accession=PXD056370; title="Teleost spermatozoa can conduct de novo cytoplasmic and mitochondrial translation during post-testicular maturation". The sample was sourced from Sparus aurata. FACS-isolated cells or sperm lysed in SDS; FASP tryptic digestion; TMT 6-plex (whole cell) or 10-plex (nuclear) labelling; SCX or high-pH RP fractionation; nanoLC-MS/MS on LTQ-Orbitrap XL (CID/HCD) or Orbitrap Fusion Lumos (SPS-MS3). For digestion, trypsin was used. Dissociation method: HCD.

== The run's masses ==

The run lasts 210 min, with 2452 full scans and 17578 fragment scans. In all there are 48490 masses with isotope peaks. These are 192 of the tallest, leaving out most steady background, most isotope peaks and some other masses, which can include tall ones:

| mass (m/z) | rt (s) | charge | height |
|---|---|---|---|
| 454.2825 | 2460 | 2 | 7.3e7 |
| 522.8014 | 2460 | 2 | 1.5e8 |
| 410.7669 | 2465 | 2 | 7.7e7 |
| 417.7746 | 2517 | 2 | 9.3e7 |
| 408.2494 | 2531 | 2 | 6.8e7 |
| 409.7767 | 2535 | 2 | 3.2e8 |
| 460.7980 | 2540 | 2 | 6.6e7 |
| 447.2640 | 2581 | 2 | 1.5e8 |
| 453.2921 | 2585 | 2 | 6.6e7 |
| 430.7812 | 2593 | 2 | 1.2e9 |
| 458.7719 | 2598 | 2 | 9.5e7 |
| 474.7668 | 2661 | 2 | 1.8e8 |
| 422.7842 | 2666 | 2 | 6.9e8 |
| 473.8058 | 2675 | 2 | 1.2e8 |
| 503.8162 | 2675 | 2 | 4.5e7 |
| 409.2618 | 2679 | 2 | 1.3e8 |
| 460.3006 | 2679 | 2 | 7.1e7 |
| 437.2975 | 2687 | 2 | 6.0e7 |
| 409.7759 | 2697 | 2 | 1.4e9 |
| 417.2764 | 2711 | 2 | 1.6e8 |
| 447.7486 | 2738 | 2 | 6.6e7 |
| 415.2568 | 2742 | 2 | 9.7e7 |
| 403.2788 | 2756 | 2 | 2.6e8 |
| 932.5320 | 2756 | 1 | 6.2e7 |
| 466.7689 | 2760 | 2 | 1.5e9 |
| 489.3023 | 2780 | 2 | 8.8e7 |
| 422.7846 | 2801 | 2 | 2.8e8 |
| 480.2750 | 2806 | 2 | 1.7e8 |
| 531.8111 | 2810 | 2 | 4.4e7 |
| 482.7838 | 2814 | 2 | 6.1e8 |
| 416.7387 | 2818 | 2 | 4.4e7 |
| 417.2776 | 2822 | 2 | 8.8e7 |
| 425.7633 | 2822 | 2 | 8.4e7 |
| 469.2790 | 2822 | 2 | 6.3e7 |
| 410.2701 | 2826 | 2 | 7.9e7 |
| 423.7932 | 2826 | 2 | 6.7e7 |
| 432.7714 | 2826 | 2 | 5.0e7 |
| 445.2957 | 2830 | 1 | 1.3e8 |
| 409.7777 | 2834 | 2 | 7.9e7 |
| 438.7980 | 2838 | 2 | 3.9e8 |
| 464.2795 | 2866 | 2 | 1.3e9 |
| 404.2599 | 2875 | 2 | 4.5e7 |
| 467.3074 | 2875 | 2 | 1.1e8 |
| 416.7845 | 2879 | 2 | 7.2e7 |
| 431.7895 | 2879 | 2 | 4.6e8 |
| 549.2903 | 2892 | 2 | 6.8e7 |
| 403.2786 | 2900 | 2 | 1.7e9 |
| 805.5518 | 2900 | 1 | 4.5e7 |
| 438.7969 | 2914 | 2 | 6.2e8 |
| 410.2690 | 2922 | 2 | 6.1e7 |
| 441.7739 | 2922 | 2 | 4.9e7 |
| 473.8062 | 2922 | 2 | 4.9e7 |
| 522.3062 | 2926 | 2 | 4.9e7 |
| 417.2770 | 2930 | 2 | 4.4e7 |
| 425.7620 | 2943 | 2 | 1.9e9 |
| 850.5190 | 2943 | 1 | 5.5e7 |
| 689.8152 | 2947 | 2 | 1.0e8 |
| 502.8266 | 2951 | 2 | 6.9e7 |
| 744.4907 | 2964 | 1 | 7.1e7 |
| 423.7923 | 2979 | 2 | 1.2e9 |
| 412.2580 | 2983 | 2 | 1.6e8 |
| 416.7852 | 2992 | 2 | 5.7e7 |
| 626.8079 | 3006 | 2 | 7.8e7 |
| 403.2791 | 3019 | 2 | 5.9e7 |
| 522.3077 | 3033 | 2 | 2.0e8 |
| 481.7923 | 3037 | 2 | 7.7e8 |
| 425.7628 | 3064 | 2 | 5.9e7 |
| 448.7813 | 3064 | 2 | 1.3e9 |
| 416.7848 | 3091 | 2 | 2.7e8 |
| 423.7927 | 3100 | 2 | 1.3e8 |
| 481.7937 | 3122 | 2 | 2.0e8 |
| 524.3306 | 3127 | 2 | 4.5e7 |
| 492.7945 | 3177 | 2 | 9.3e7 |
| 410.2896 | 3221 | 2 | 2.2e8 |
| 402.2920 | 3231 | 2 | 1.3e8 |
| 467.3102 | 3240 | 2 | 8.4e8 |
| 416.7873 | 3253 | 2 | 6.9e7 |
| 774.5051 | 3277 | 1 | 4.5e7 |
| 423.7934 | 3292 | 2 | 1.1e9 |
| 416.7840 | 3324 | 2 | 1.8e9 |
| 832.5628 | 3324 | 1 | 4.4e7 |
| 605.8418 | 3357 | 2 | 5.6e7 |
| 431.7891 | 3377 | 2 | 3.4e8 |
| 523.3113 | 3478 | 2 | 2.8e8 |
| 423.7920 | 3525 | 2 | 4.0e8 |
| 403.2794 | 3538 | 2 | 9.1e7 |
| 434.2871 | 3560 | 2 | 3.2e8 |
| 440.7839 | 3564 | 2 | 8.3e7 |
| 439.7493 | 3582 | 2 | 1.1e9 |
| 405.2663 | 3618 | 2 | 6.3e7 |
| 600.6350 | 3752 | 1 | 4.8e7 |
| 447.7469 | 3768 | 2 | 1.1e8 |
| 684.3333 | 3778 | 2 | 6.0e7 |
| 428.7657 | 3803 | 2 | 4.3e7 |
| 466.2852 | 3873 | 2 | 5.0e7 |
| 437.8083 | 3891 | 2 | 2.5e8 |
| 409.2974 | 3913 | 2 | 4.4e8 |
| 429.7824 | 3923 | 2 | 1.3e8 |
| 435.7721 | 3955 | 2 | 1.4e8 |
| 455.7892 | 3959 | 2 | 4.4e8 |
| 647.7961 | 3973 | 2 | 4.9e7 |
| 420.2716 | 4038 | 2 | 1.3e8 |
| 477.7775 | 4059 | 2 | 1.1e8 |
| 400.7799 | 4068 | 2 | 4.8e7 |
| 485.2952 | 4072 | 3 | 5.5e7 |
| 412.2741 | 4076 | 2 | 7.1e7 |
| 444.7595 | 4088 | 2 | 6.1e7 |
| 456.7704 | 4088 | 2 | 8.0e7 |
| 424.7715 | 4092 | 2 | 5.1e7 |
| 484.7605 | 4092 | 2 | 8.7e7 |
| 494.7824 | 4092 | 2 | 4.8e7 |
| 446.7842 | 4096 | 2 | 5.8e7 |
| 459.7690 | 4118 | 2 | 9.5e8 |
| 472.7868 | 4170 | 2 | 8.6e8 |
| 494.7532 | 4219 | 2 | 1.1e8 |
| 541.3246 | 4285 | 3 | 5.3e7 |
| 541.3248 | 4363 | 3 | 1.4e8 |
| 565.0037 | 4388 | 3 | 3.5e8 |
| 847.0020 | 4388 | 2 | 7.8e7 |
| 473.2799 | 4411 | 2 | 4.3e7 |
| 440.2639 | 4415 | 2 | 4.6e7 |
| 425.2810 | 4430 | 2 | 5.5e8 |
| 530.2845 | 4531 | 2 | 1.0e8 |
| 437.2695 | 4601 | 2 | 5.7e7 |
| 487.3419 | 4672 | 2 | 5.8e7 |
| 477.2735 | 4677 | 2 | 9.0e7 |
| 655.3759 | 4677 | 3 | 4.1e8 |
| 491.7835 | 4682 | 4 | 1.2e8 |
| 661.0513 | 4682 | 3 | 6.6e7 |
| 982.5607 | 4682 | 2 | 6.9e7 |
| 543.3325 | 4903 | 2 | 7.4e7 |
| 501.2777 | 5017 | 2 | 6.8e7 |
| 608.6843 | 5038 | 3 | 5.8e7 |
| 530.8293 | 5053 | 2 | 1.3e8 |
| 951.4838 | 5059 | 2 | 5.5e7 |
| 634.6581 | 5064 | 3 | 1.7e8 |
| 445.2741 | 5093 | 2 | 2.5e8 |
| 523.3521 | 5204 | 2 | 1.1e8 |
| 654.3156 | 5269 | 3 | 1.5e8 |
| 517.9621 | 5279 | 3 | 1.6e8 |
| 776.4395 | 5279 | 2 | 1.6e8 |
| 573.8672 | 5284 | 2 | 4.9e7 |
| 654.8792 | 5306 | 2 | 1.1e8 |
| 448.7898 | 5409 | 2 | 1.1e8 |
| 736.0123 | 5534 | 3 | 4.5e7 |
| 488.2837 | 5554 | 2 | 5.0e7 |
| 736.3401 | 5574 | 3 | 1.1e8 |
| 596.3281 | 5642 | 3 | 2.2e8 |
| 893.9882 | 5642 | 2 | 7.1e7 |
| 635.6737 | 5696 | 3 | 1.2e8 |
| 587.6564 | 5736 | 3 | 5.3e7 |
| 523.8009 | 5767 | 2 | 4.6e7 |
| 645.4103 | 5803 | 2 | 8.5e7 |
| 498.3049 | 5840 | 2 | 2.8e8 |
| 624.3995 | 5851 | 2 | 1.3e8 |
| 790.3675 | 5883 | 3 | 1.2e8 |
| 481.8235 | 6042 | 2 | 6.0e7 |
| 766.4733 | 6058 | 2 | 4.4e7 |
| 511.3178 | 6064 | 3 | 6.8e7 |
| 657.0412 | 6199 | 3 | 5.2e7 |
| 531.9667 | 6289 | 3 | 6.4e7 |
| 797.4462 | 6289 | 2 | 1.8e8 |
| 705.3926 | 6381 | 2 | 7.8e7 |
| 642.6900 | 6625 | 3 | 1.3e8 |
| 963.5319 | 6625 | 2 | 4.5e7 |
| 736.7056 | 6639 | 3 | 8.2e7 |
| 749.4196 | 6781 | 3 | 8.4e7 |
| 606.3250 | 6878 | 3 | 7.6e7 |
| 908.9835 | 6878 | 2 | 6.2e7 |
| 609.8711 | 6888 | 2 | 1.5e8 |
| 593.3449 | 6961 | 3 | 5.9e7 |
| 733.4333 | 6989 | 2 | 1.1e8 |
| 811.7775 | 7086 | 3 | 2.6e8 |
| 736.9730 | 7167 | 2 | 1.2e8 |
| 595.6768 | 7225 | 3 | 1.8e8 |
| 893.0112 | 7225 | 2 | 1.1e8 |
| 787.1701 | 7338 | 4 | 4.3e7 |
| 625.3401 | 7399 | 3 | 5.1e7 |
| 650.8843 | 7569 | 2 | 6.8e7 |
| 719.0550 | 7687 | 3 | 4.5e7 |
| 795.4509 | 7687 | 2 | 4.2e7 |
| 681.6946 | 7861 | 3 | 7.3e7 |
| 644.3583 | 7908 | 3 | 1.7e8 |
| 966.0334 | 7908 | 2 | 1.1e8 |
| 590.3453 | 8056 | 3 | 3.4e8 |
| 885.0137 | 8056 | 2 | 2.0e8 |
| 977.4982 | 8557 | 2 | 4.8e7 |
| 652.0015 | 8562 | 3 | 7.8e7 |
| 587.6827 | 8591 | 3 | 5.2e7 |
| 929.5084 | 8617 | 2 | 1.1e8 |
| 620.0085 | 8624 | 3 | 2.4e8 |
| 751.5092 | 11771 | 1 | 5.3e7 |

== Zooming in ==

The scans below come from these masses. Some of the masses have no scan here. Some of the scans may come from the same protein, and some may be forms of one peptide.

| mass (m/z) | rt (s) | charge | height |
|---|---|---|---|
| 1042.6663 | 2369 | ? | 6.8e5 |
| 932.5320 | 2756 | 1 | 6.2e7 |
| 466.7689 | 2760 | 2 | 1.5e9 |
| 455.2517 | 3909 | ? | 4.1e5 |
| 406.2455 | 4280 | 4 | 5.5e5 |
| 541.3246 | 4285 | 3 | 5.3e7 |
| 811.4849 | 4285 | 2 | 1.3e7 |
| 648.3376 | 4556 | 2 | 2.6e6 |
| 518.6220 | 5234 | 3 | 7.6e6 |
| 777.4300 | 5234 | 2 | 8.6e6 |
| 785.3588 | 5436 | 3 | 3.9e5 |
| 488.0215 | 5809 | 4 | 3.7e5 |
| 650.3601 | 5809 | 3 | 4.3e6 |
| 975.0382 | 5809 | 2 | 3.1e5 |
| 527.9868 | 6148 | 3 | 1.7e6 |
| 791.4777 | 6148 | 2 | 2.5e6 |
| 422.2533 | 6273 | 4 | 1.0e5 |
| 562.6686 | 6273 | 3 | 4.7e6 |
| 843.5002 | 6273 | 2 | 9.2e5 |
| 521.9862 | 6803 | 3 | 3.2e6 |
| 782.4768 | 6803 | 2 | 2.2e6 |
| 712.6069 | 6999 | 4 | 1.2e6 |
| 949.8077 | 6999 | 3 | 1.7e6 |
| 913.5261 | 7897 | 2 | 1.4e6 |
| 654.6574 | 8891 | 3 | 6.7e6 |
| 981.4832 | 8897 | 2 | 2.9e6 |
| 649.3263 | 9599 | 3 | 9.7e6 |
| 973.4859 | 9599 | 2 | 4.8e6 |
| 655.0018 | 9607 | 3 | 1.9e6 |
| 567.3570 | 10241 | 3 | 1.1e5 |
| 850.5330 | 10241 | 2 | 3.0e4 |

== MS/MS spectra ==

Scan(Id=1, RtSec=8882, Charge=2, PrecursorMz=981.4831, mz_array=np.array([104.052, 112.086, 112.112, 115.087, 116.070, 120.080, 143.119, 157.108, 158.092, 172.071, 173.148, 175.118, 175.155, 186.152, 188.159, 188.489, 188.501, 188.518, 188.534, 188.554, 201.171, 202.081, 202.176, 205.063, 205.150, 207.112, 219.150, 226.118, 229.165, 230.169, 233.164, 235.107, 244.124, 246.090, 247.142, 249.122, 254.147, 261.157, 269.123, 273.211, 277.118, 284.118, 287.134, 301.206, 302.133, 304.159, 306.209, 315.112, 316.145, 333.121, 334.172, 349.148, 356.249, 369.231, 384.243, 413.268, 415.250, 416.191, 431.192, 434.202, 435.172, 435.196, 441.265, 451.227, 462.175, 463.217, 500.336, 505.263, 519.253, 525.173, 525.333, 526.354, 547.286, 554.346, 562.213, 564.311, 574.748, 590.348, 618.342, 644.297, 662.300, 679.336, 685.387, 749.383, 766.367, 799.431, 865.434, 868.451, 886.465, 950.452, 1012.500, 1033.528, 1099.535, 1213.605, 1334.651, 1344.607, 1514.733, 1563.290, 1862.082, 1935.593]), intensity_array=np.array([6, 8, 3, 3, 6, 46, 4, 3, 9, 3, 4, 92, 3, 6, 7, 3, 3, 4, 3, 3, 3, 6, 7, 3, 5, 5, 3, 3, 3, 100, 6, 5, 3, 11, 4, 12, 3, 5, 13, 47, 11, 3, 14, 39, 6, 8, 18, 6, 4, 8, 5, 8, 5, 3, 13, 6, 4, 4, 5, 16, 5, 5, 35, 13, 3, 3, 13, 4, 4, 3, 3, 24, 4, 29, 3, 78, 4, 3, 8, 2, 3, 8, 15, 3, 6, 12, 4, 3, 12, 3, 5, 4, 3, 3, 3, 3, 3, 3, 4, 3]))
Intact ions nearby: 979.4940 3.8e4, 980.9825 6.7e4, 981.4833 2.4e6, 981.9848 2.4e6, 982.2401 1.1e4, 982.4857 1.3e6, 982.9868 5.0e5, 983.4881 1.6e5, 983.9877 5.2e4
Top candidate: [TMT6plex]-AM[Oxidation]GIMNSFVSDIFER (prob. 0.99)
From: Histone H2A (A0A671TSD9)
Fragment assignments: {"intact tag": 230.169, "y1": 175.118, "y4": 564.311, "a1": 273.211, "immonium F": 120.080, "b1": 301.206, "b3-CH4SO": 441.265, "b4-CH4SO": 554.346, "y3-NH3": 434.202, "b5-CH4SO": 685.387, "y2-NH3": 287.134, "y3": 451.227, "b2-CH4SO": 384.243, "b7-CH4SO": 886.465, "b6-CH4SO": 799.431, "internal FE-CO": 249.122, "internal FE": 277.118, "internal MN": 246.090, "y1-NH3": 158.092, "y5": 679.336, "internal NSF": 349.148, "y2": 304.159, "immonium R-NH3": 112.086, "internal MNS": 333.121, "b4": 618.342, "internal NS": 202.081, "internal IF-CO": 233.164, "immonium M": 104.052, "internal MNS-H2O": 315.112, "internal VSD": 302.133, "y6": 766.367, "internal SF-CO": 207.112, "internal SF": 235.107, "internal IF": 261.157, "internal SFV": 334.172, "y8": 1012.500, "internal SDI": 316.145, "y4-NH3": 547.286, "b8-CH4SO": 1033.528, "y7": 865.434, "internal GIMN": 416.191, "internal FV": 247.142, "b3": 505.263, "y9": 1099.535, "internal FV-CO": 219.150, "y1-H2O": 157.108, "b5": 749.383, "a4": 590.348, "y13": 1514.733, "b7": 950.452, "y5-NH3": 662.300, "internal VSD-H2O": 284.118, "y11": 1344.607, "internal SDIF": 463.217, "b11-CH4SO": 1334.651, "internal M[Oxidation]G": 205.063}

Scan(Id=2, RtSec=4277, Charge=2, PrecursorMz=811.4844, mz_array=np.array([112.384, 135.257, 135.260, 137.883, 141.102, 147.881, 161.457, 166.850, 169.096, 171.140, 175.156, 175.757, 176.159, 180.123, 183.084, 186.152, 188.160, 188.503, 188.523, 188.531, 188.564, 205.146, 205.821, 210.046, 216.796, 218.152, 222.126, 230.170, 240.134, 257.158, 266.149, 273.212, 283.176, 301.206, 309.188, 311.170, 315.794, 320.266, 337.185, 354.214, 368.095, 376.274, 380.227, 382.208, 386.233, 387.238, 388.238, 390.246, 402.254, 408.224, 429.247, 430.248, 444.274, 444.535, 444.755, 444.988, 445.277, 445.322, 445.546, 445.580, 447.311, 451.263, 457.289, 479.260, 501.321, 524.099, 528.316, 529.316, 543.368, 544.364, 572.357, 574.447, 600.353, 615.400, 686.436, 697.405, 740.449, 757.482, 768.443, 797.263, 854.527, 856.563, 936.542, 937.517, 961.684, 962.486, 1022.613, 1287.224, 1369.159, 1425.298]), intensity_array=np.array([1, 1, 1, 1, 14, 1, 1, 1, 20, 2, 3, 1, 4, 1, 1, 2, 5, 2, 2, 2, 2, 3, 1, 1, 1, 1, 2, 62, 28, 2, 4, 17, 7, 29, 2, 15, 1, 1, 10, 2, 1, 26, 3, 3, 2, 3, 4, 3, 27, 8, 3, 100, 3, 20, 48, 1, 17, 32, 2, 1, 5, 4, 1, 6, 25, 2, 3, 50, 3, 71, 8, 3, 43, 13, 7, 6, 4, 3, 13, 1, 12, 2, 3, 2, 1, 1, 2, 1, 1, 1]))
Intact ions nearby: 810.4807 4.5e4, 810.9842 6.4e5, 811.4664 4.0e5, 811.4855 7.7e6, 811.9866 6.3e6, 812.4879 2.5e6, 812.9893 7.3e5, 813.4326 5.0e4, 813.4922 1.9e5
Top candidate: [TMT6plex]-AEVAPAPAAAPAK[TMT6plex] (prob. 0.99)
From: Histone H1 (A0A671TIL1)
Fragment assignments: {"b2": 430.248, "y3": 544.364, "intact tag": 230.170, "b3": 529.316, "b4": 600.353, "b1": 301.206, "internal APA": 240.134, "a2": 402.254, "y1": 376.274, "a3": 501.321, "internal AP": 169.096, "a1": 273.212, "internal APAA": 311.170, "internal AP-CO": 141.102, "y4": 615.400, "b6": 768.443, "y7": 854.527, "internal APAP": 337.185, "internal PAPAA": 408.224, "a4": 572.357, "y5": 686.436, "b5": 697.405, "internal PAPAAA": 479.260, "y2": 447.311, "y6-NH3": 740.449, "internal PAP": 266.149, "y9": 1022.613}

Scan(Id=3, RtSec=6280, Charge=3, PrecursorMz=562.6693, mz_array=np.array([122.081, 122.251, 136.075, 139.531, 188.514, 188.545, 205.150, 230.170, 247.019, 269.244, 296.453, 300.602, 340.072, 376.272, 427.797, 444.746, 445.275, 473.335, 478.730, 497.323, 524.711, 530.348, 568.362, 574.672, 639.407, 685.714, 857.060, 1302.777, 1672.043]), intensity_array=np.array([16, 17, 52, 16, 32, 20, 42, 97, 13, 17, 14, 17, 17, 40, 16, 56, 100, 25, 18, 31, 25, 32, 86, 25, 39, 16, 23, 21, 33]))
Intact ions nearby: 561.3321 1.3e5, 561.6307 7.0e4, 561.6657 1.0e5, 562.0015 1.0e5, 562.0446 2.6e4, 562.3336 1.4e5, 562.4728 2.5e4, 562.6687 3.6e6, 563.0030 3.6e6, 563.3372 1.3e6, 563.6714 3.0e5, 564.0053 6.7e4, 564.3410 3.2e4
Top candidate: [TMT6plex]-GPIAALYGSPGPK[TMT6plex] (prob. 0.99)
From: Tripartite motif containing 35-30 (cimap1b, A0A671YE86)
Fragment assignments: {"intact tag": 230.170, "b4": 568.362, "immonium Y": 136.075, "y1": 376.272, "b5": 639.407, "y3": 530.348, "b3": 497.323, "y2": 473.335, "y11": 1302.777}

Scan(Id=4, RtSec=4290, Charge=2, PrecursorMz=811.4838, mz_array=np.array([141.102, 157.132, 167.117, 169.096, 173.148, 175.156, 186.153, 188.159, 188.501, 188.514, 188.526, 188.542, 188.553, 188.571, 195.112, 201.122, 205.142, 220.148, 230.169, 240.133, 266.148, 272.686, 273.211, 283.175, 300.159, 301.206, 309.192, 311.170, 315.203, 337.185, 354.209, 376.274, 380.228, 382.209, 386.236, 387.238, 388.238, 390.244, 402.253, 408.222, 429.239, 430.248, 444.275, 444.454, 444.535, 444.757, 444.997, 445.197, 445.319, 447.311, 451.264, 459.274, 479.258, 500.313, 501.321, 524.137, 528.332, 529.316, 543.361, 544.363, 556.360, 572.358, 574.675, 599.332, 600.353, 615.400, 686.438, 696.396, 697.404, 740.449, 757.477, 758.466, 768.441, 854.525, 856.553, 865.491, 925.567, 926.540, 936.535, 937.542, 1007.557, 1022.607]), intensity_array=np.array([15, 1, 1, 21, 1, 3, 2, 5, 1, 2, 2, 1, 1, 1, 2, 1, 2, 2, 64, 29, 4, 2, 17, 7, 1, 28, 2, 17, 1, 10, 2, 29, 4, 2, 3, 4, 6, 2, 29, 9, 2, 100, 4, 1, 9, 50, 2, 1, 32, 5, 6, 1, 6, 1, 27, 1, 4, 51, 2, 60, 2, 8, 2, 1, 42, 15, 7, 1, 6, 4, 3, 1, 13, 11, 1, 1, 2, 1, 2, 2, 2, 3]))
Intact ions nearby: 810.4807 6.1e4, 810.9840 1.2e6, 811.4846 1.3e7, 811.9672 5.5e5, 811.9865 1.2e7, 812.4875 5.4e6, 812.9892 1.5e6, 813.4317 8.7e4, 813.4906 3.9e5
The same precursor as scan 2 and at about the same time. Recurring here: scan 2's b6, y1, y2, y3, y4, y5, y7 and y9.
Top candidate: [TMT6plex]-AEVAPAPAAAPAK[TMT6plex] (prob. 0.99)
From: Histone H1 (A0A671TIL1)
Fragment assignments: {"b2": 430.248, "intact tag": 230.169, "y3": 544.363, "b3": 529.316, "b4": 600.353, "a2": 402.253, "y1": 376.274, "internal APA": 240.133, "b1": 301.206, "a3": 501.321, "internal AP": 169.096, "a1": 273.211, "internal APAA": 311.170, "y4": 615.400, "internal AP-CO": 141.102, "b6": 768.441, "y7": 854.525, "internal APAP": 337.185, "internal PAPAA": 408.222, "a4": 572.358, "y5": 686.438, "internal PAPAAA": 479.258, "b5": 697.404, "y2": 447.311, "internal PAP": 266.148, "y6-NH3": 740.449, "y9": 1022.607, "y6": 757.477, "y8": 925.567, "b8 iso1": 937.542, "b8": 936.535, "b7": 865.491, "internal EVA": 300.159}

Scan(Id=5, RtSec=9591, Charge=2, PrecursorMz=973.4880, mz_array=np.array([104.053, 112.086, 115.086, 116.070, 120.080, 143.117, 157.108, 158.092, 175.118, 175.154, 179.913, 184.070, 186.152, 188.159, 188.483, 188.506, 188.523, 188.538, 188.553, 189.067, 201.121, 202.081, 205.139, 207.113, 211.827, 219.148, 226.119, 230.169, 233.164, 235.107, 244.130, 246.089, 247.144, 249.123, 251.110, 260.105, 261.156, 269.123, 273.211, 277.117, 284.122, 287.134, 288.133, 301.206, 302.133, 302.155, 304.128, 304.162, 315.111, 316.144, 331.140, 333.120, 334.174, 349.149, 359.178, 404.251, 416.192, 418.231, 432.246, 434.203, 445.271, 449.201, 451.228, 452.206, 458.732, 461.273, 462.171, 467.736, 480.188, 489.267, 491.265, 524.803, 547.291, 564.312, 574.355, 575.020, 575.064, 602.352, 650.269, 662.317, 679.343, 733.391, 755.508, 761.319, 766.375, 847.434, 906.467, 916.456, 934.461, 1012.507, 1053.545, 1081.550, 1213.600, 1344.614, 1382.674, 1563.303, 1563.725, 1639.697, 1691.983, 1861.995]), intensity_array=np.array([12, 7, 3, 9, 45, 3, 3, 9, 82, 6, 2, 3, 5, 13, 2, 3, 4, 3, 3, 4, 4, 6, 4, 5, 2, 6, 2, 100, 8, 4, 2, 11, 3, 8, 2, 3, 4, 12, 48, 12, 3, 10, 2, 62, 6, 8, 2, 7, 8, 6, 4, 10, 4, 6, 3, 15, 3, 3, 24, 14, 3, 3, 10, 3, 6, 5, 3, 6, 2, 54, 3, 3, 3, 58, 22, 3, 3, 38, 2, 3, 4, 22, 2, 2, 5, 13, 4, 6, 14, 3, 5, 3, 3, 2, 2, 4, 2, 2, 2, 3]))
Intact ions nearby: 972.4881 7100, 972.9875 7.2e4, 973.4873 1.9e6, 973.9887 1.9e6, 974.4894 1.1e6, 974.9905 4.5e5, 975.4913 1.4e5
Compared with scan 1, the neutral mass is about 15.99 Da lighter. The peaks in common include that scan's y1, y2, y3, y4, y5, y6, y8 and y11. Moved by the same mass: scan 1's b3 to 489.267, b4 to 602.352, b5 to 733.391, b7 to 934.461.
Top candidate: [TMT6plex]-AMGIMNSFVSDIFER (prob. 0.99)
From: Histone H2A (A0A671TSD9)
Fragment assignments: {"intact tag": 230.169, "y1": 175.118, "b1": 301.206, "y4": 564.312, "b3": 489.267, "a1": 273.211, "immonium F": 120.080, "b4": 602.352, "b2": 432.246, "b5": 733.391, "a4": 574.355, "a2": 404.251, "b7": 934.461, "y3-NH3": 434.203, "b6": 847.434, "immonium M": 104.053, "internal FE": 277.117, "internal MN": 246.089, "internal MNS": 333.120, "y3": 451.228, "y2-NH3": 287.134, "y1-NH3": 158.092, "internal FE-CO": 249.123, "internal IF-CO": 233.164, "internal MGI": 302.155, "internal MNS-H2O": 315.111, "immonium R-NH3": 112.086, "y2": 304.162, "internal NSF": 349.149, "internal NS": 202.081, "internal FV-CO": 219.148, "internal VSD": 302.133, "internal SDI": 316.144, "b7-H2O": 916.456, "internal SF-CO": 207.113, "a3": 461.273, "y6": 766.375, "y5": 679.343, "internal NSF-H2O": 331.140, "internal IF": 261.156, "internal SFV": 334.174, "a7": 906.467, "internal MG": 189.067, "internal SF": 235.107, "internal FV": 247.144, "internal IMN": 359.178, "y4-NH3": 547.291, "internal NS-H2O": 184.070, "internal GIMN": 416.192, "y5-NH3": 662.317, "y1-H2O": 157.108, "internal VSD-H2O": 284.122, "internal FVSD": 449.201, "y8": 1012.507, "y2-NH3 iso1": 288.133, "internal MNSF": 480.188, "b11": 1382.674, "y11": 1344.614}

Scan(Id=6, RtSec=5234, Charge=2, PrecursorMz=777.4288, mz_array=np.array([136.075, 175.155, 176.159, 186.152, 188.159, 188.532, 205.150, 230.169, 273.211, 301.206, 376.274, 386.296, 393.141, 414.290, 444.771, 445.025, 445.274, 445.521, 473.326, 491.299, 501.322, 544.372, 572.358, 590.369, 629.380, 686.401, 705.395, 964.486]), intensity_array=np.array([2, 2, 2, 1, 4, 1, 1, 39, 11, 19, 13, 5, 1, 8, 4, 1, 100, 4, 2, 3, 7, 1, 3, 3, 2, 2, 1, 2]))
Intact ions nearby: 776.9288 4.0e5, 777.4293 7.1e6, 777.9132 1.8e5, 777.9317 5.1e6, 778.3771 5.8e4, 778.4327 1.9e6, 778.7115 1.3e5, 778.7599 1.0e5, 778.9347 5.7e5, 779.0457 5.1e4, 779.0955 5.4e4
Top candidate: [TMT6plex]-ALSAGGYDVDK[TMT6plex] (prob. 0.99)
From: Histone H1 (A0A671TIL1)
Fragment assignments: {"intact tag": 230.169, "b1": 301.206, "y1": 376.274, "a1": 273.211, "b2": 414.290, "b3": 501.322, "a2": 386.296, "y3": 590.369, "b4": 572.358, "y2": 491.299, "b5": 629.380, "b6": 686.401, "b8": 964.486, "a3": 473.326, "immonium Y": 136.075, "y4": 705.395, "internal GGYD": 393.141, "a4": 544.372}

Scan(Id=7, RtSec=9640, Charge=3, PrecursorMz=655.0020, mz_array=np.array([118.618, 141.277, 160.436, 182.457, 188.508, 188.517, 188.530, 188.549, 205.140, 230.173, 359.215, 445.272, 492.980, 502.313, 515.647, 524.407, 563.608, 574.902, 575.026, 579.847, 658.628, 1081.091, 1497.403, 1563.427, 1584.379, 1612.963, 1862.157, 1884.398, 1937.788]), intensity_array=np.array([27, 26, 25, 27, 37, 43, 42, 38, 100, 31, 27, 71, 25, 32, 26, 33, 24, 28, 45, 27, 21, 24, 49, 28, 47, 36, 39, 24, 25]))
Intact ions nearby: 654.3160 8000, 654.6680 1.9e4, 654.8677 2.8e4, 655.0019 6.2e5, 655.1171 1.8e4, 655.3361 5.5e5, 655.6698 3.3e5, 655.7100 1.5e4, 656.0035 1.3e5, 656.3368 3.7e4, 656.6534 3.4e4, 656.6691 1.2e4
Top candidate: unassigned

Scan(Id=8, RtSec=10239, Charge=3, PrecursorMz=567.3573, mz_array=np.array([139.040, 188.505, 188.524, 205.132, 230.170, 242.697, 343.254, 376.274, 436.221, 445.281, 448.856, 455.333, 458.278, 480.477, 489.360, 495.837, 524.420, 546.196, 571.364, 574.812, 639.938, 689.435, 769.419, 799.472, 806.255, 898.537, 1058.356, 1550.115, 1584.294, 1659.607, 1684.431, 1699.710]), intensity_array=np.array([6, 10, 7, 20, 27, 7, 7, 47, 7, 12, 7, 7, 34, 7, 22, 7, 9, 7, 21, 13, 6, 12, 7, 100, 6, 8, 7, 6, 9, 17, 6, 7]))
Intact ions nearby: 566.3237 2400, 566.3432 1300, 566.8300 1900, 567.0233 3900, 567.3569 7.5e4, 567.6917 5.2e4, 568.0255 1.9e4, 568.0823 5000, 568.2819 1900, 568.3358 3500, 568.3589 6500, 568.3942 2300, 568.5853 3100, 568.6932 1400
Top candidate: [TMT6plex]-LDILDVLAEIK[TMT6plex] (prob. 0.98)
From: Adenylosuccinate synthetase isozyme 2 (ADSS2, A0A671YIF1)
Fragment assignments: {"b5": 799.472, "y1": 376.274, "b2": 458.278, "intact tag": 230.170, "y2": 489.360, "b3": 571.364, "y4": 689.435, "b6": 898.537, "b1": 343.254}

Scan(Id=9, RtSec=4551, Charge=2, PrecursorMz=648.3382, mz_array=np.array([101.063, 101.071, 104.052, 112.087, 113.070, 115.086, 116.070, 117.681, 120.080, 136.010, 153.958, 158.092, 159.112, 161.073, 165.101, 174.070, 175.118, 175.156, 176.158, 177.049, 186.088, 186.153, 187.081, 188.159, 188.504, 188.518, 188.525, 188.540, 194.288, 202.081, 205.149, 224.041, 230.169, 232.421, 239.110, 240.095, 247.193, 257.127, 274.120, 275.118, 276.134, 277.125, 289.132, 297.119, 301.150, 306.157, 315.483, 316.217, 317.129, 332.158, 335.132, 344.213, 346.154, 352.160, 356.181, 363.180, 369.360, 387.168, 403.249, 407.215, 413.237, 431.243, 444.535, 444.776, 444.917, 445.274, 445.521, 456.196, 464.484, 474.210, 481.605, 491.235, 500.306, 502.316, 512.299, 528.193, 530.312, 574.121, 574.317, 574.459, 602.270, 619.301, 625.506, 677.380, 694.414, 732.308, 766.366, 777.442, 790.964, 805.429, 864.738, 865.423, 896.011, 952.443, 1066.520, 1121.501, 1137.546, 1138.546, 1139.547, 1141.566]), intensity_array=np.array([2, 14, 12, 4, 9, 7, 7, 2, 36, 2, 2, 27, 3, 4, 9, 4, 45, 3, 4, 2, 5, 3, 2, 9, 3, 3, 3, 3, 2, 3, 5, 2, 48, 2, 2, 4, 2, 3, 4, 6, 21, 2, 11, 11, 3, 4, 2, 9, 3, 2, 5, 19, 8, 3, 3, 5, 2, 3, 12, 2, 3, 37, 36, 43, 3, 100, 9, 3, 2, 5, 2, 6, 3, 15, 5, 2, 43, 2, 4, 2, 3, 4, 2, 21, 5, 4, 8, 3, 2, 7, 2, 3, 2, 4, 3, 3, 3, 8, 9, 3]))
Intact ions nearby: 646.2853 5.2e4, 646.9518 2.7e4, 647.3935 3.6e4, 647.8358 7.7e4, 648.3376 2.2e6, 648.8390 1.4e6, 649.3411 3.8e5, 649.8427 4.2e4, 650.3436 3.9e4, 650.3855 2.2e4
Top candidate: [TMT6plex]-NSVFQQGMR (prob. 0.99)
From: Sodium/potassium-transporting ATPase subunit alpha (atp1a3a, A0A671TJJ6)
Fragment assignments: {"intact tag": 230.169, "y1": 175.118, "b3": 530.312, "b2": 431.243, "immonium F": 120.080, "y1-NH3": 158.092, "b4": 677.380, "internal FQ": 276.134, "b1": 344.213, "a3": 502.316, "immonium Q": 101.071, "immonium M": 104.052, "a2": 403.249, "y2-NH3": 289.132, "a1": 316.217, "y3-NH3": 346.154, "y6": 766.366, "b5": 805.429, "y4": 491.235, "internal QG": 186.088, "y3": 363.180, "b3-H2O": 512.299, "y4-NH3": 474.210, "immonium R-NH3": 112.087, "y2": 306.157, "y5": 619.301, "y7": 865.423, "y5-NH3": 602.270, "internal QGM": 317.129, "internal QQ": 257.127, "b2-H2O": 413.237, "a5": 777.442}

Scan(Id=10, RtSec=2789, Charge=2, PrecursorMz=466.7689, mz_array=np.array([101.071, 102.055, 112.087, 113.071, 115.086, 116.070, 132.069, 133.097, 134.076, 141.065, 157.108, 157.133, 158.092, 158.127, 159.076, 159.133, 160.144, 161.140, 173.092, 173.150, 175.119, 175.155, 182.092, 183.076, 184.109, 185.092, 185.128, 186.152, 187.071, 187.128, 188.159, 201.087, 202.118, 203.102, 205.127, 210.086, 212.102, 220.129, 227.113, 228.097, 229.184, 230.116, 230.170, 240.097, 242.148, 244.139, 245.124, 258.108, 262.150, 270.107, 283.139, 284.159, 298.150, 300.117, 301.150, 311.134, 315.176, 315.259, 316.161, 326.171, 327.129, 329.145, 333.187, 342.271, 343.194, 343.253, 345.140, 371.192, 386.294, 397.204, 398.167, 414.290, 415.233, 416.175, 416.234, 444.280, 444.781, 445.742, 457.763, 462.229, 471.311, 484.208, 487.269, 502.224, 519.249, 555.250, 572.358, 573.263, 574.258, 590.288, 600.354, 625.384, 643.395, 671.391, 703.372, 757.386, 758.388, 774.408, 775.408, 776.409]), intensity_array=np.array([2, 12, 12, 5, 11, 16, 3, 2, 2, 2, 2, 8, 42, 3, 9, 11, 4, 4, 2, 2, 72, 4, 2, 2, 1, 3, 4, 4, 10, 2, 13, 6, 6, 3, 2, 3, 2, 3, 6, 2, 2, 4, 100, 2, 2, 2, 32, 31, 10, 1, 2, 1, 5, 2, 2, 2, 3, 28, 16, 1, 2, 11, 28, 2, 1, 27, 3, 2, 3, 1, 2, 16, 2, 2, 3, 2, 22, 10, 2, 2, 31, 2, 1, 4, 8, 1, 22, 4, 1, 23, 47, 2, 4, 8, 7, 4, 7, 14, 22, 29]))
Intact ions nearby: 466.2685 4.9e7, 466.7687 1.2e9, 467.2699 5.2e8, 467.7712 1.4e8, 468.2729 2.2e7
Top candidate: [TMT6plex]-IAGEASR (prob. 0.90)
From: Histone H2A (A0A671TSD9)
Fragment assignments: {"intact tag": 230.170, "y1": 175.119, "b4": 600.354, "y1-NH3": 158.092, "y2-NH3": 245.124, "internal AGE": 258.108, "b3": 471.311, "y3": 333.187, "a1": 315.259, "b1": 343.253, "y6": 590.288, "a4": 572.358, "y3-NH3": 316.161, "b2": 414.290, "immonium E": 102.055, "immonium R-NH3": 112.087, "internal AGEA": 329.145, "internal GE": 187.071, "y2": 262.150, "internal AS": 159.076, "y5": 519.249, "b5": 671.391, "internal EA": 201.087, "a5": 643.395, "y5-NH3": 502.224, "y6-NH3": 573.263, "internal GEAS": 345.140, "y3-H2O": 315.176, "a2": 386.294, "y2-H2O": 244.139, "y4": 462.229, "precursor-H2O^2": 457.763, "internal AS-H2O": 141.065, "y1-H2O": 157.108, "internal EA-CO": 173.092, "internal EA-H2O": 183.076, "internal AGE-H2O": 240.097, "y6-NH3 iso1": 574.258}

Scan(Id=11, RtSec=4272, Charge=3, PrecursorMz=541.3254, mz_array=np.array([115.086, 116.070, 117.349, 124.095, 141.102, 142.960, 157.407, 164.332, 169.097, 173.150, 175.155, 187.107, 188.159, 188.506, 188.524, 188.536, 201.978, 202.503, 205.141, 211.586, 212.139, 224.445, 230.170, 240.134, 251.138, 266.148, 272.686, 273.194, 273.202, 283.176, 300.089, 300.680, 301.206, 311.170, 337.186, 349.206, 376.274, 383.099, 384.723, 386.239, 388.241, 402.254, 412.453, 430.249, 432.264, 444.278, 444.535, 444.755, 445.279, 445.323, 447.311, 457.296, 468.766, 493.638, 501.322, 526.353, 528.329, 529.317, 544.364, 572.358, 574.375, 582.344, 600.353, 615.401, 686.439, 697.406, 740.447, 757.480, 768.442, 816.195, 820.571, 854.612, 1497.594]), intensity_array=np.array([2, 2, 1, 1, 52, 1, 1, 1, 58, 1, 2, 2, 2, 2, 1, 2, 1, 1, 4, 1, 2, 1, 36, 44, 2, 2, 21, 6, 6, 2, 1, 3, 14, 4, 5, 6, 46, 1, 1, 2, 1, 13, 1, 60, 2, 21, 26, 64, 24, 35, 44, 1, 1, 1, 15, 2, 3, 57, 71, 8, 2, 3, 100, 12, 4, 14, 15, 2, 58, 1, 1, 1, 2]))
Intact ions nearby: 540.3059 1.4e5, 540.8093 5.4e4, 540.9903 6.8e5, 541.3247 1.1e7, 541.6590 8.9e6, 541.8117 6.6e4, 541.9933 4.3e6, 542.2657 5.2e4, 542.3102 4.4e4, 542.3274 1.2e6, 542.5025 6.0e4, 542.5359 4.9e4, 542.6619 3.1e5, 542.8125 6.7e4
Same neutral mass as scan 2, in a different charge state and at about the same time. Recurring here: scan 2's b4, b5, b6, y1, y2, y3, y4 and y5.
Top candidate: [TMT6plex]-AEVAPAPAAAPAK[TMT6plex] (prob. 0.99)
From: Histone H1 (A0A671TIL1)
Fragment assignments: {"b4": 600.353, "y3": 544.364, "b2": 430.249, "internal AP": 169.097, "b6": 768.442, "b3": 529.317, "internal AP-CO": 141.102, "y1": 376.274, "y2": 447.311, "internal APA": 240.134, "intact tag": 230.170, "y3^2": 272.686, "a3": 501.322, "y6-NH3": 740.447, "b5": 697.406, "b1": 301.206, "a2": 402.254, "y4": 615.401, "a4": 572.358, "internal APAP": 337.186, "internal APAA": 311.170, "y5": 686.439, "b4-H2O": 582.344, "internal PAP": 266.148, "y6": 757.480, "y3-H2O": 526.353}

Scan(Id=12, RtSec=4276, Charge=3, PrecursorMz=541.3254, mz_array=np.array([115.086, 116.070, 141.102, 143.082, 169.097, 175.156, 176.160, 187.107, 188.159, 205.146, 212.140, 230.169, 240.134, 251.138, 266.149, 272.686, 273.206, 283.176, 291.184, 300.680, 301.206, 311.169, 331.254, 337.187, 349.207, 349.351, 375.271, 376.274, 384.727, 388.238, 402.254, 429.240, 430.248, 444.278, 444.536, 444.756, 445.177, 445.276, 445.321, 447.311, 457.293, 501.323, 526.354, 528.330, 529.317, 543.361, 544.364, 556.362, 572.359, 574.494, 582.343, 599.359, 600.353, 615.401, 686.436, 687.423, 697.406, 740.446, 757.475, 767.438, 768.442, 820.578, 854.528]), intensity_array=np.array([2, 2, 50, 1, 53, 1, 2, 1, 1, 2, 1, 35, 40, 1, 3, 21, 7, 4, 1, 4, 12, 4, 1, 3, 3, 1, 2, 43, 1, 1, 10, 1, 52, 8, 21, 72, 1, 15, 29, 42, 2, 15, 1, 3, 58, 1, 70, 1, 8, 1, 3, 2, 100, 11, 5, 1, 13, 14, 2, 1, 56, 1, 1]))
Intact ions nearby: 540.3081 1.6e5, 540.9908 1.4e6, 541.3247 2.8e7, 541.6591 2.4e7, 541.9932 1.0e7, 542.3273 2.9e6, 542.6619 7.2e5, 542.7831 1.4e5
The same precursor as scan 11 and at about the same time. Shared peaks include that scan's b6, y1, y2, y3, y3^2, y4, y5 and y6.
Top candidate: [TMT6plex]-AEVAPAPAAAPAK[TMT6plex] (prob. 0.99)
From: Histone H1 (A0A671TIL1)
Fragment assignments: {"b4": 600.353, "y3": 544.364, "b3": 529.317, "b6": 768.442, "internal AP": 169.097, "b2": 430.248, "internal AP-CO": 141.102, "y1": 376.274, "y2": 447.311, "internal APA": 240.134, "intact tag": 230.169, "y3^2": 272.686, "a3": 501.323, "y6-NH3": 740.446, "b5": 697.406, "b1": 301.206, "y4": 615.401, "a2": 402.254, "a4": 572.359, "y5": 686.436, "internal APAA": 311.169, "internal APAP": 337.187, "b4-H2O": 582.343, "internal PAP": 266.149, "internal AA-CO": 115.086, "y6": 757.475, "internal AA": 143.082, "y3-H2O": 526.354, "y7": 854.528}

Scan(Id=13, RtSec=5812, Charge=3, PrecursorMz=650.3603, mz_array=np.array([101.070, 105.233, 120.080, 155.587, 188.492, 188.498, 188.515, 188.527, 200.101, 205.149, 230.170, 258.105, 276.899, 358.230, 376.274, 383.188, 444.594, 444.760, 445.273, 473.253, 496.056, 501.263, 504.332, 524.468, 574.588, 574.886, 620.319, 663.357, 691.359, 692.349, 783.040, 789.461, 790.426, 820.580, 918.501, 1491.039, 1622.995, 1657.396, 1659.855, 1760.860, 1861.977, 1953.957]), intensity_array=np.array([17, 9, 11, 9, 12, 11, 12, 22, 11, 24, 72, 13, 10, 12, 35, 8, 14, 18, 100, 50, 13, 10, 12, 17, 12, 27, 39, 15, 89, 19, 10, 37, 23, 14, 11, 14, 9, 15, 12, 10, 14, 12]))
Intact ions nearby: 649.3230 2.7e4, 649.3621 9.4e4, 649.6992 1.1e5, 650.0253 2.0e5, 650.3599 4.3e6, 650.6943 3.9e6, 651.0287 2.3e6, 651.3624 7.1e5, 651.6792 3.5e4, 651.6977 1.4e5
Top candidate: [TMT6plex]-QDFAVQELPSTQK[TMT6plex] (prob. 0.99)
From: Outer dynein arm docking complex subunit 2 (ODAD2, A0A671YSG6)
Fragment assignments: {"b4": 691.359, "intact tag": 230.170, "b2": 473.253, "b3": 620.319, "y5": 789.461, "y1": 376.274, "b5": 790.426, "immonium Q": 101.070, "a4": 663.357, "internal QE": 258.105, "y2": 504.332, "b1": 358.230, "immonium F": 120.080}

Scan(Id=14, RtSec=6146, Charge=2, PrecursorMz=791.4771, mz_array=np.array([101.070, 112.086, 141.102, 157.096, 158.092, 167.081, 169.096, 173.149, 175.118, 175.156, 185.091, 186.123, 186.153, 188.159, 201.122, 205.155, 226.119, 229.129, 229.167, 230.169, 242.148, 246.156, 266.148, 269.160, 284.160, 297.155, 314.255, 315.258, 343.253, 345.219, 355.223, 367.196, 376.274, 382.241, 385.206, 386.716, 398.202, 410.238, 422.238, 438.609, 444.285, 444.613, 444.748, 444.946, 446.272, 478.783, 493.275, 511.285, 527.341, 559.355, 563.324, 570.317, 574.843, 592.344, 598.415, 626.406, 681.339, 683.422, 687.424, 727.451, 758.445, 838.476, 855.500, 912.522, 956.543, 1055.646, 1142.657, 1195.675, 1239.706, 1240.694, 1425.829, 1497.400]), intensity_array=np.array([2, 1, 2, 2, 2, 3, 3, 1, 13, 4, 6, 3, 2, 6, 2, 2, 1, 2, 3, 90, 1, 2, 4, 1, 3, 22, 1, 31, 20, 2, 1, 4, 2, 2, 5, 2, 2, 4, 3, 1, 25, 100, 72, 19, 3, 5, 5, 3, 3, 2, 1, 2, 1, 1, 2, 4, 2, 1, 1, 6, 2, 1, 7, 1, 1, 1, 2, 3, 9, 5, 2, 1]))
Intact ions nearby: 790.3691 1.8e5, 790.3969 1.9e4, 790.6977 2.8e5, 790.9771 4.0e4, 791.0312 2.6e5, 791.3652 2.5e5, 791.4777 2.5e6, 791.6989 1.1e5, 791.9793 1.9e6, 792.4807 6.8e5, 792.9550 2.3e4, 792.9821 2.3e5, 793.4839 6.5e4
Top candidate: [TMT6plex]-LPSVTPAQITVAR (prob. 0.99)
From: Radial spoke head 6 homolog A (RSPH4A, A0A671UWY2)
Fragment assignments: {"intact tag": 230.169, "a1": 315.258, "internal PAQ": 297.155, "b1": 343.253, "y1": 175.118, "y12": 1239.706, "y8": 855.500, "b5": 727.451, "y12 iso1": 1240.694, "y9^2": 478.783, "internal PSVT": 385.206, "internal PAQI": 410.238, "internal PSV-H2O": 266.148, "b4": 626.406, "internal PAQIT": 511.285, "y4": 446.272, "b3": 527.341, "internal PSV": 284.160, "immonium Q": 101.070, "y2-NH3": 229.129, "a4": 598.415, "internal TPAQ": 398.202, "y2": 246.156, "y11": 1142.657, "y3": 345.219, "y7": 758.445, "y5": 559.355, "y1-NH3": 158.092, "y9": 956.543, "y8-NH3": 838.476, "y10": 1055.646, "y6": 687.424, "immonium R-NH3": 112.086, "y11-NH3^2": 563.324}

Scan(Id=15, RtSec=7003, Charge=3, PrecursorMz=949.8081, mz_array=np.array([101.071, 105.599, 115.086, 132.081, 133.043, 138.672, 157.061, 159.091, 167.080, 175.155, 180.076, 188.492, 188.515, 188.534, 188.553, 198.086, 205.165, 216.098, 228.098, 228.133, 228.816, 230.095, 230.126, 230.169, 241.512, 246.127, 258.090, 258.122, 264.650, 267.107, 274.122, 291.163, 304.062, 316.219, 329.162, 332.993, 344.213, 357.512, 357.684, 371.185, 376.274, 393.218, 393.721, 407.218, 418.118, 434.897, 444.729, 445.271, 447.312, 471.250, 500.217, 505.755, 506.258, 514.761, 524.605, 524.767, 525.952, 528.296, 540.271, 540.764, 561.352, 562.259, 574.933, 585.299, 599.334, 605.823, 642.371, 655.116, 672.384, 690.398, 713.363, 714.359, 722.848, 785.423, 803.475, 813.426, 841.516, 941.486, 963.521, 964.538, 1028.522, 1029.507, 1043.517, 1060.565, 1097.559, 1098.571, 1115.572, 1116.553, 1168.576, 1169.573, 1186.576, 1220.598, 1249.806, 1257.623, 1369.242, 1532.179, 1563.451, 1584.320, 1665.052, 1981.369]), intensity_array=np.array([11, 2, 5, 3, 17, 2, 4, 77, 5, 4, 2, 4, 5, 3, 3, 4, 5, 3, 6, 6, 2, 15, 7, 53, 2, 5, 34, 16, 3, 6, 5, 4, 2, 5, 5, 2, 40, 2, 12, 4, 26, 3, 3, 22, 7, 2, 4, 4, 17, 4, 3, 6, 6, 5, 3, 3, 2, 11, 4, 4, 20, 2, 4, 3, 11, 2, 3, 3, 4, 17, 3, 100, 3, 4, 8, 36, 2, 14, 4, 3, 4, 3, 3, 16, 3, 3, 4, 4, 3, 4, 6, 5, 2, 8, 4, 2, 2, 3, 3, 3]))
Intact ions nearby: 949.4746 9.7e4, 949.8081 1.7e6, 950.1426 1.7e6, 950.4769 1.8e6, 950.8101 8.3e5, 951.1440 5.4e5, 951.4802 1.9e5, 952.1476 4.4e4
Top candidate: [TMT6plex]-NPSADVQSSAAWALC[Carbamidomethyl]PC[Carbamidomethyl]IENAK[TMT6plex] (prob. 0.99)
From: Outer dynein arm docking complex subunit 2 (ODAD2, A0A671YSG6)
Fragment assignments: {"b5": 714.359, "immonium W": 159.091, "intact tag": 230.169, "b1": 344.213, "b6": 813.426, "internal C[Carbamidomethyl]P": 258.090, "y1": 376.274, "y3": 561.352, "y2": 447.312, "y4": 690.398, "immonium C(cam)": 133.043, "internal AW": 258.122, "y7": 1060.565, "internal C[Carbamidomethyl]P-CO": 230.095, "b7": 941.486, "b3": 528.296, "b4": 599.334, "immonium Q": 101.071, "y5": 803.475, "b11": 1257.623, "internal C[Carbamidomethyl]PC[Carbamidomethyl]": 418.118, "internal AW-CO": 230.126, "b10": 1186.576, "internal VQ": 228.133, "a1": 316.219, "internal LC[Carbamidomethyl]-CO": 246.127, "internal LC[Carbamidomethyl]": 274.122, "internal AAW": 329.162, "y8": 1220.598, "internal QS-H2O": 198.086, "a6": 785.423, "b8": 1028.522, "b10-NH3": 1169.573, "y4-H2O": 672.384, "y6": 963.521, "internal QS": 216.098, "y6 iso1": 964.538, "internal PC[Carbamidomethyl]IE": 500.217, "b10-H2O": 1168.576}

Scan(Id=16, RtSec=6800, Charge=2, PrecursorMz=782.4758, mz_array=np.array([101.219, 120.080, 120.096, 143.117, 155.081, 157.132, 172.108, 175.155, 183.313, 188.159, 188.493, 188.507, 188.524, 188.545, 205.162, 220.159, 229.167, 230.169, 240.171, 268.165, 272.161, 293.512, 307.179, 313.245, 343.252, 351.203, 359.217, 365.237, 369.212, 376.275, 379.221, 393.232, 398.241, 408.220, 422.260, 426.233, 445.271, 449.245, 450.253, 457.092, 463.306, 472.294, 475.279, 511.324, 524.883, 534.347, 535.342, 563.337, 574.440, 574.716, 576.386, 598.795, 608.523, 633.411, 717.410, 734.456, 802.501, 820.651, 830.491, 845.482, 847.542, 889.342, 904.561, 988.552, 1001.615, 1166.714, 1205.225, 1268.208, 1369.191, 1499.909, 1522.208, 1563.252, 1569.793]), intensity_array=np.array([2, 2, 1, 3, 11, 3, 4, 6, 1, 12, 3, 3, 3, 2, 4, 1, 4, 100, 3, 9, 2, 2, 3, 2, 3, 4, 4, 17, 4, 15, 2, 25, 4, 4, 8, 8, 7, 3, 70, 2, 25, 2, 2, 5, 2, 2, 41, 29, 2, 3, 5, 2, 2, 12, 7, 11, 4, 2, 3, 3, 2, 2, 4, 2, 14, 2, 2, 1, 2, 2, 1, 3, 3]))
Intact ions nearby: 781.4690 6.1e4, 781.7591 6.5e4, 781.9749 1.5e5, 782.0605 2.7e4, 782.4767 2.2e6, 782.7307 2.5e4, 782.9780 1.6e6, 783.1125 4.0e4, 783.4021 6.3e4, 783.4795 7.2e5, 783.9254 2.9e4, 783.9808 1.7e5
Top candidate: [TMT6plex]-YGLPGLTGISK[TMT6plex] (prob. 0.99)
From: Tripartite motif containing 35-30 (cimap1b, A0A671YE86)
Fragment assignments: {"intact tag": 230.169, "b2": 450.253, "a3": 535.342, "b3": 563.337, "b1": 393.232, "y2": 463.306, "a1": 365.237, "y1": 376.275, "y8": 1001.615, "y4": 633.411, "y5": 734.456, "internal PG": 155.081, "internal GLP": 268.165, "a2": 422.260, "internal PGLTG": 426.233, "b5": 717.410, "y3": 576.386, "a6": 802.501, "y5-NH3^2": 359.217, "y7": 904.561, "internal PGLT": 369.212, "b6": 830.491, "internal GLT": 272.161, "y6": 847.542}

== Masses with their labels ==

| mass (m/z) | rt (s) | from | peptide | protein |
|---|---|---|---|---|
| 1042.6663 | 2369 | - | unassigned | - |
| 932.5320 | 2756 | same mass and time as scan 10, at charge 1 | [TMT6plex]-IAGEASR | Histone H2A (A0A671TSD9) |
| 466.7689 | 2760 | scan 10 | [TMT6plex]-IAGEASR | Histone H2A (A0A671TSD9) |
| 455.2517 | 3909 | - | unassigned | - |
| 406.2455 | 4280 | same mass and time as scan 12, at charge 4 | [TMT6plex]-AEVAPAPAAAPAK[TMT6plex] | Histone H1 (A0A671TIL1) |
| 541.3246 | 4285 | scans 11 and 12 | [TMT6plex]-AEVAPAPAAAPAK[TMT6plex] | Histone H1 (A0A671TIL1) |
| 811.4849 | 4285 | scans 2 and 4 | [TMT6plex]-AEVAPAPAAAPAK[TMT6plex] | Histone H1 (A0A671TIL1) |
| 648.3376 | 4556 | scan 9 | [TMT6plex]-NSVFQQGMR | atp1a3a |
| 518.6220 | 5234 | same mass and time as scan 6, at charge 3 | [TMT6plex]-ALSAGGYDVDK[TMT6plex] | Histone H1 (A0A671TIL1) |
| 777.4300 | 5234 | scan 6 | [TMT6plex]-ALSAGGYDVDK[TMT6plex] | Histone H1 (A0A671TIL1) |
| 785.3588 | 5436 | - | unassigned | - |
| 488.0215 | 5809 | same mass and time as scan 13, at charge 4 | [TMT6plex]-QDFAVQELPSTQK[TMT6plex] | ODAD2 |
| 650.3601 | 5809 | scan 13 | [TMT6plex]-QDFAVQELPSTQK[TMT6plex] | ODAD2 |
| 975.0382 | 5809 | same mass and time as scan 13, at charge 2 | [TMT6plex]-QDFAVQELPSTQK[TMT6plex] | ODAD2 |
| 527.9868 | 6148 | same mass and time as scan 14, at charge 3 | [TMT6plex]-LPSVTPAQITVAR | RSPH4A |
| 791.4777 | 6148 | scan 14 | [TMT6plex]-LPSVTPAQITVAR | RSPH4A |
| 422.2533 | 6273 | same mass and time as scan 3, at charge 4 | [TMT6plex]-GPIAALYGSPGPK[TMT6plex] | cimap1b |
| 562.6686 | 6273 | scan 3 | [TMT6plex]-GPIAALYGSPGPK[TMT6plex] | cimap1b |
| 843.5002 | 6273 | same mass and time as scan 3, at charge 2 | [TMT6plex]-GPIAALYGSPGPK[TMT6plex] | cimap1b |
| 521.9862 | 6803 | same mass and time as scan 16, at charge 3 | [TMT6plex]-YGLPGLTGISK[TMT6plex] | cimap1b |
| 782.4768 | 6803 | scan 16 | [TMT6plex]-YGLPGLTGISK[TMT6plex] | cimap1b |
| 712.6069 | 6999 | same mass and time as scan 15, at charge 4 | [TMT6plex]-NPSADVQSSAAWALC[Carbamidomethyl]PC[Carbamidomethyl]IENAK[TMT6plex] | ODAD2 |
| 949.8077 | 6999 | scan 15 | [TMT6plex]-NPSADVQSSAAWALC[Carbamidomethyl]PC[Carbamidomethyl]IENAK[TMT6plex] | ODAD2 |
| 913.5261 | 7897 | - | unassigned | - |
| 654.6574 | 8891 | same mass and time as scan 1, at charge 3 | [TMT6plex]-AM[Oxidation]GIMNSFVSDIFER | Histone H2A (A0A671TSD9) |
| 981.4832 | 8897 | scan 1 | [TMT6plex]-AM[Oxidation]GIMNSFVSDIFER | Histone H2A (A0A671TSD9) |
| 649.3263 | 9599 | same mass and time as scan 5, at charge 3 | [TMT6plex]-AMGIMNSFVSDIFER | Histone H2A (A0A671TSD9) |
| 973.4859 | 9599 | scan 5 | [TMT6plex]-AMGIMNSFVSDIFER | Histone H2A (A0A671TSD9) |
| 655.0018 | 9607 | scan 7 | unassigned | - |
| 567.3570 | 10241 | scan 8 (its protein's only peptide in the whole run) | [TMT6plex]-LDILDVLAEIK[TMT6plex] | ADSS2 (rests on one peptide) |
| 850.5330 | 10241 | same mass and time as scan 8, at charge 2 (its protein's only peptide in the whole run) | [TMT6plex]-LDILDVLAEIK[TMT6plex] | ADSS2 (rests on one peptide) |

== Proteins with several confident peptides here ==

- Scans 1, 5 and 10: 2 peptides of Histone H2A (A0A671TSD9). These scans cover residues 83-104 of its 245 residues.
- Scans 2, 4, 6, 11 and 12: 2 peptides of Histone H1 (A0A671TIL1). These scans cover residues 2-14 and 55-65 of its 206 residues.
- Scans 3 and 16: 2 peptides of Tripartite motif containing 35-30 (cimap1b, A0A671YE86). These scans cover residues 18-41 of its 257 residues.
- Scans 13 and 15: 2 peptides of Outer dynein arm docking complex subunit 2 (ODAD2, A0A671YSG6). These scans cover residues 317-329 and 873-894 of its 1101 residues.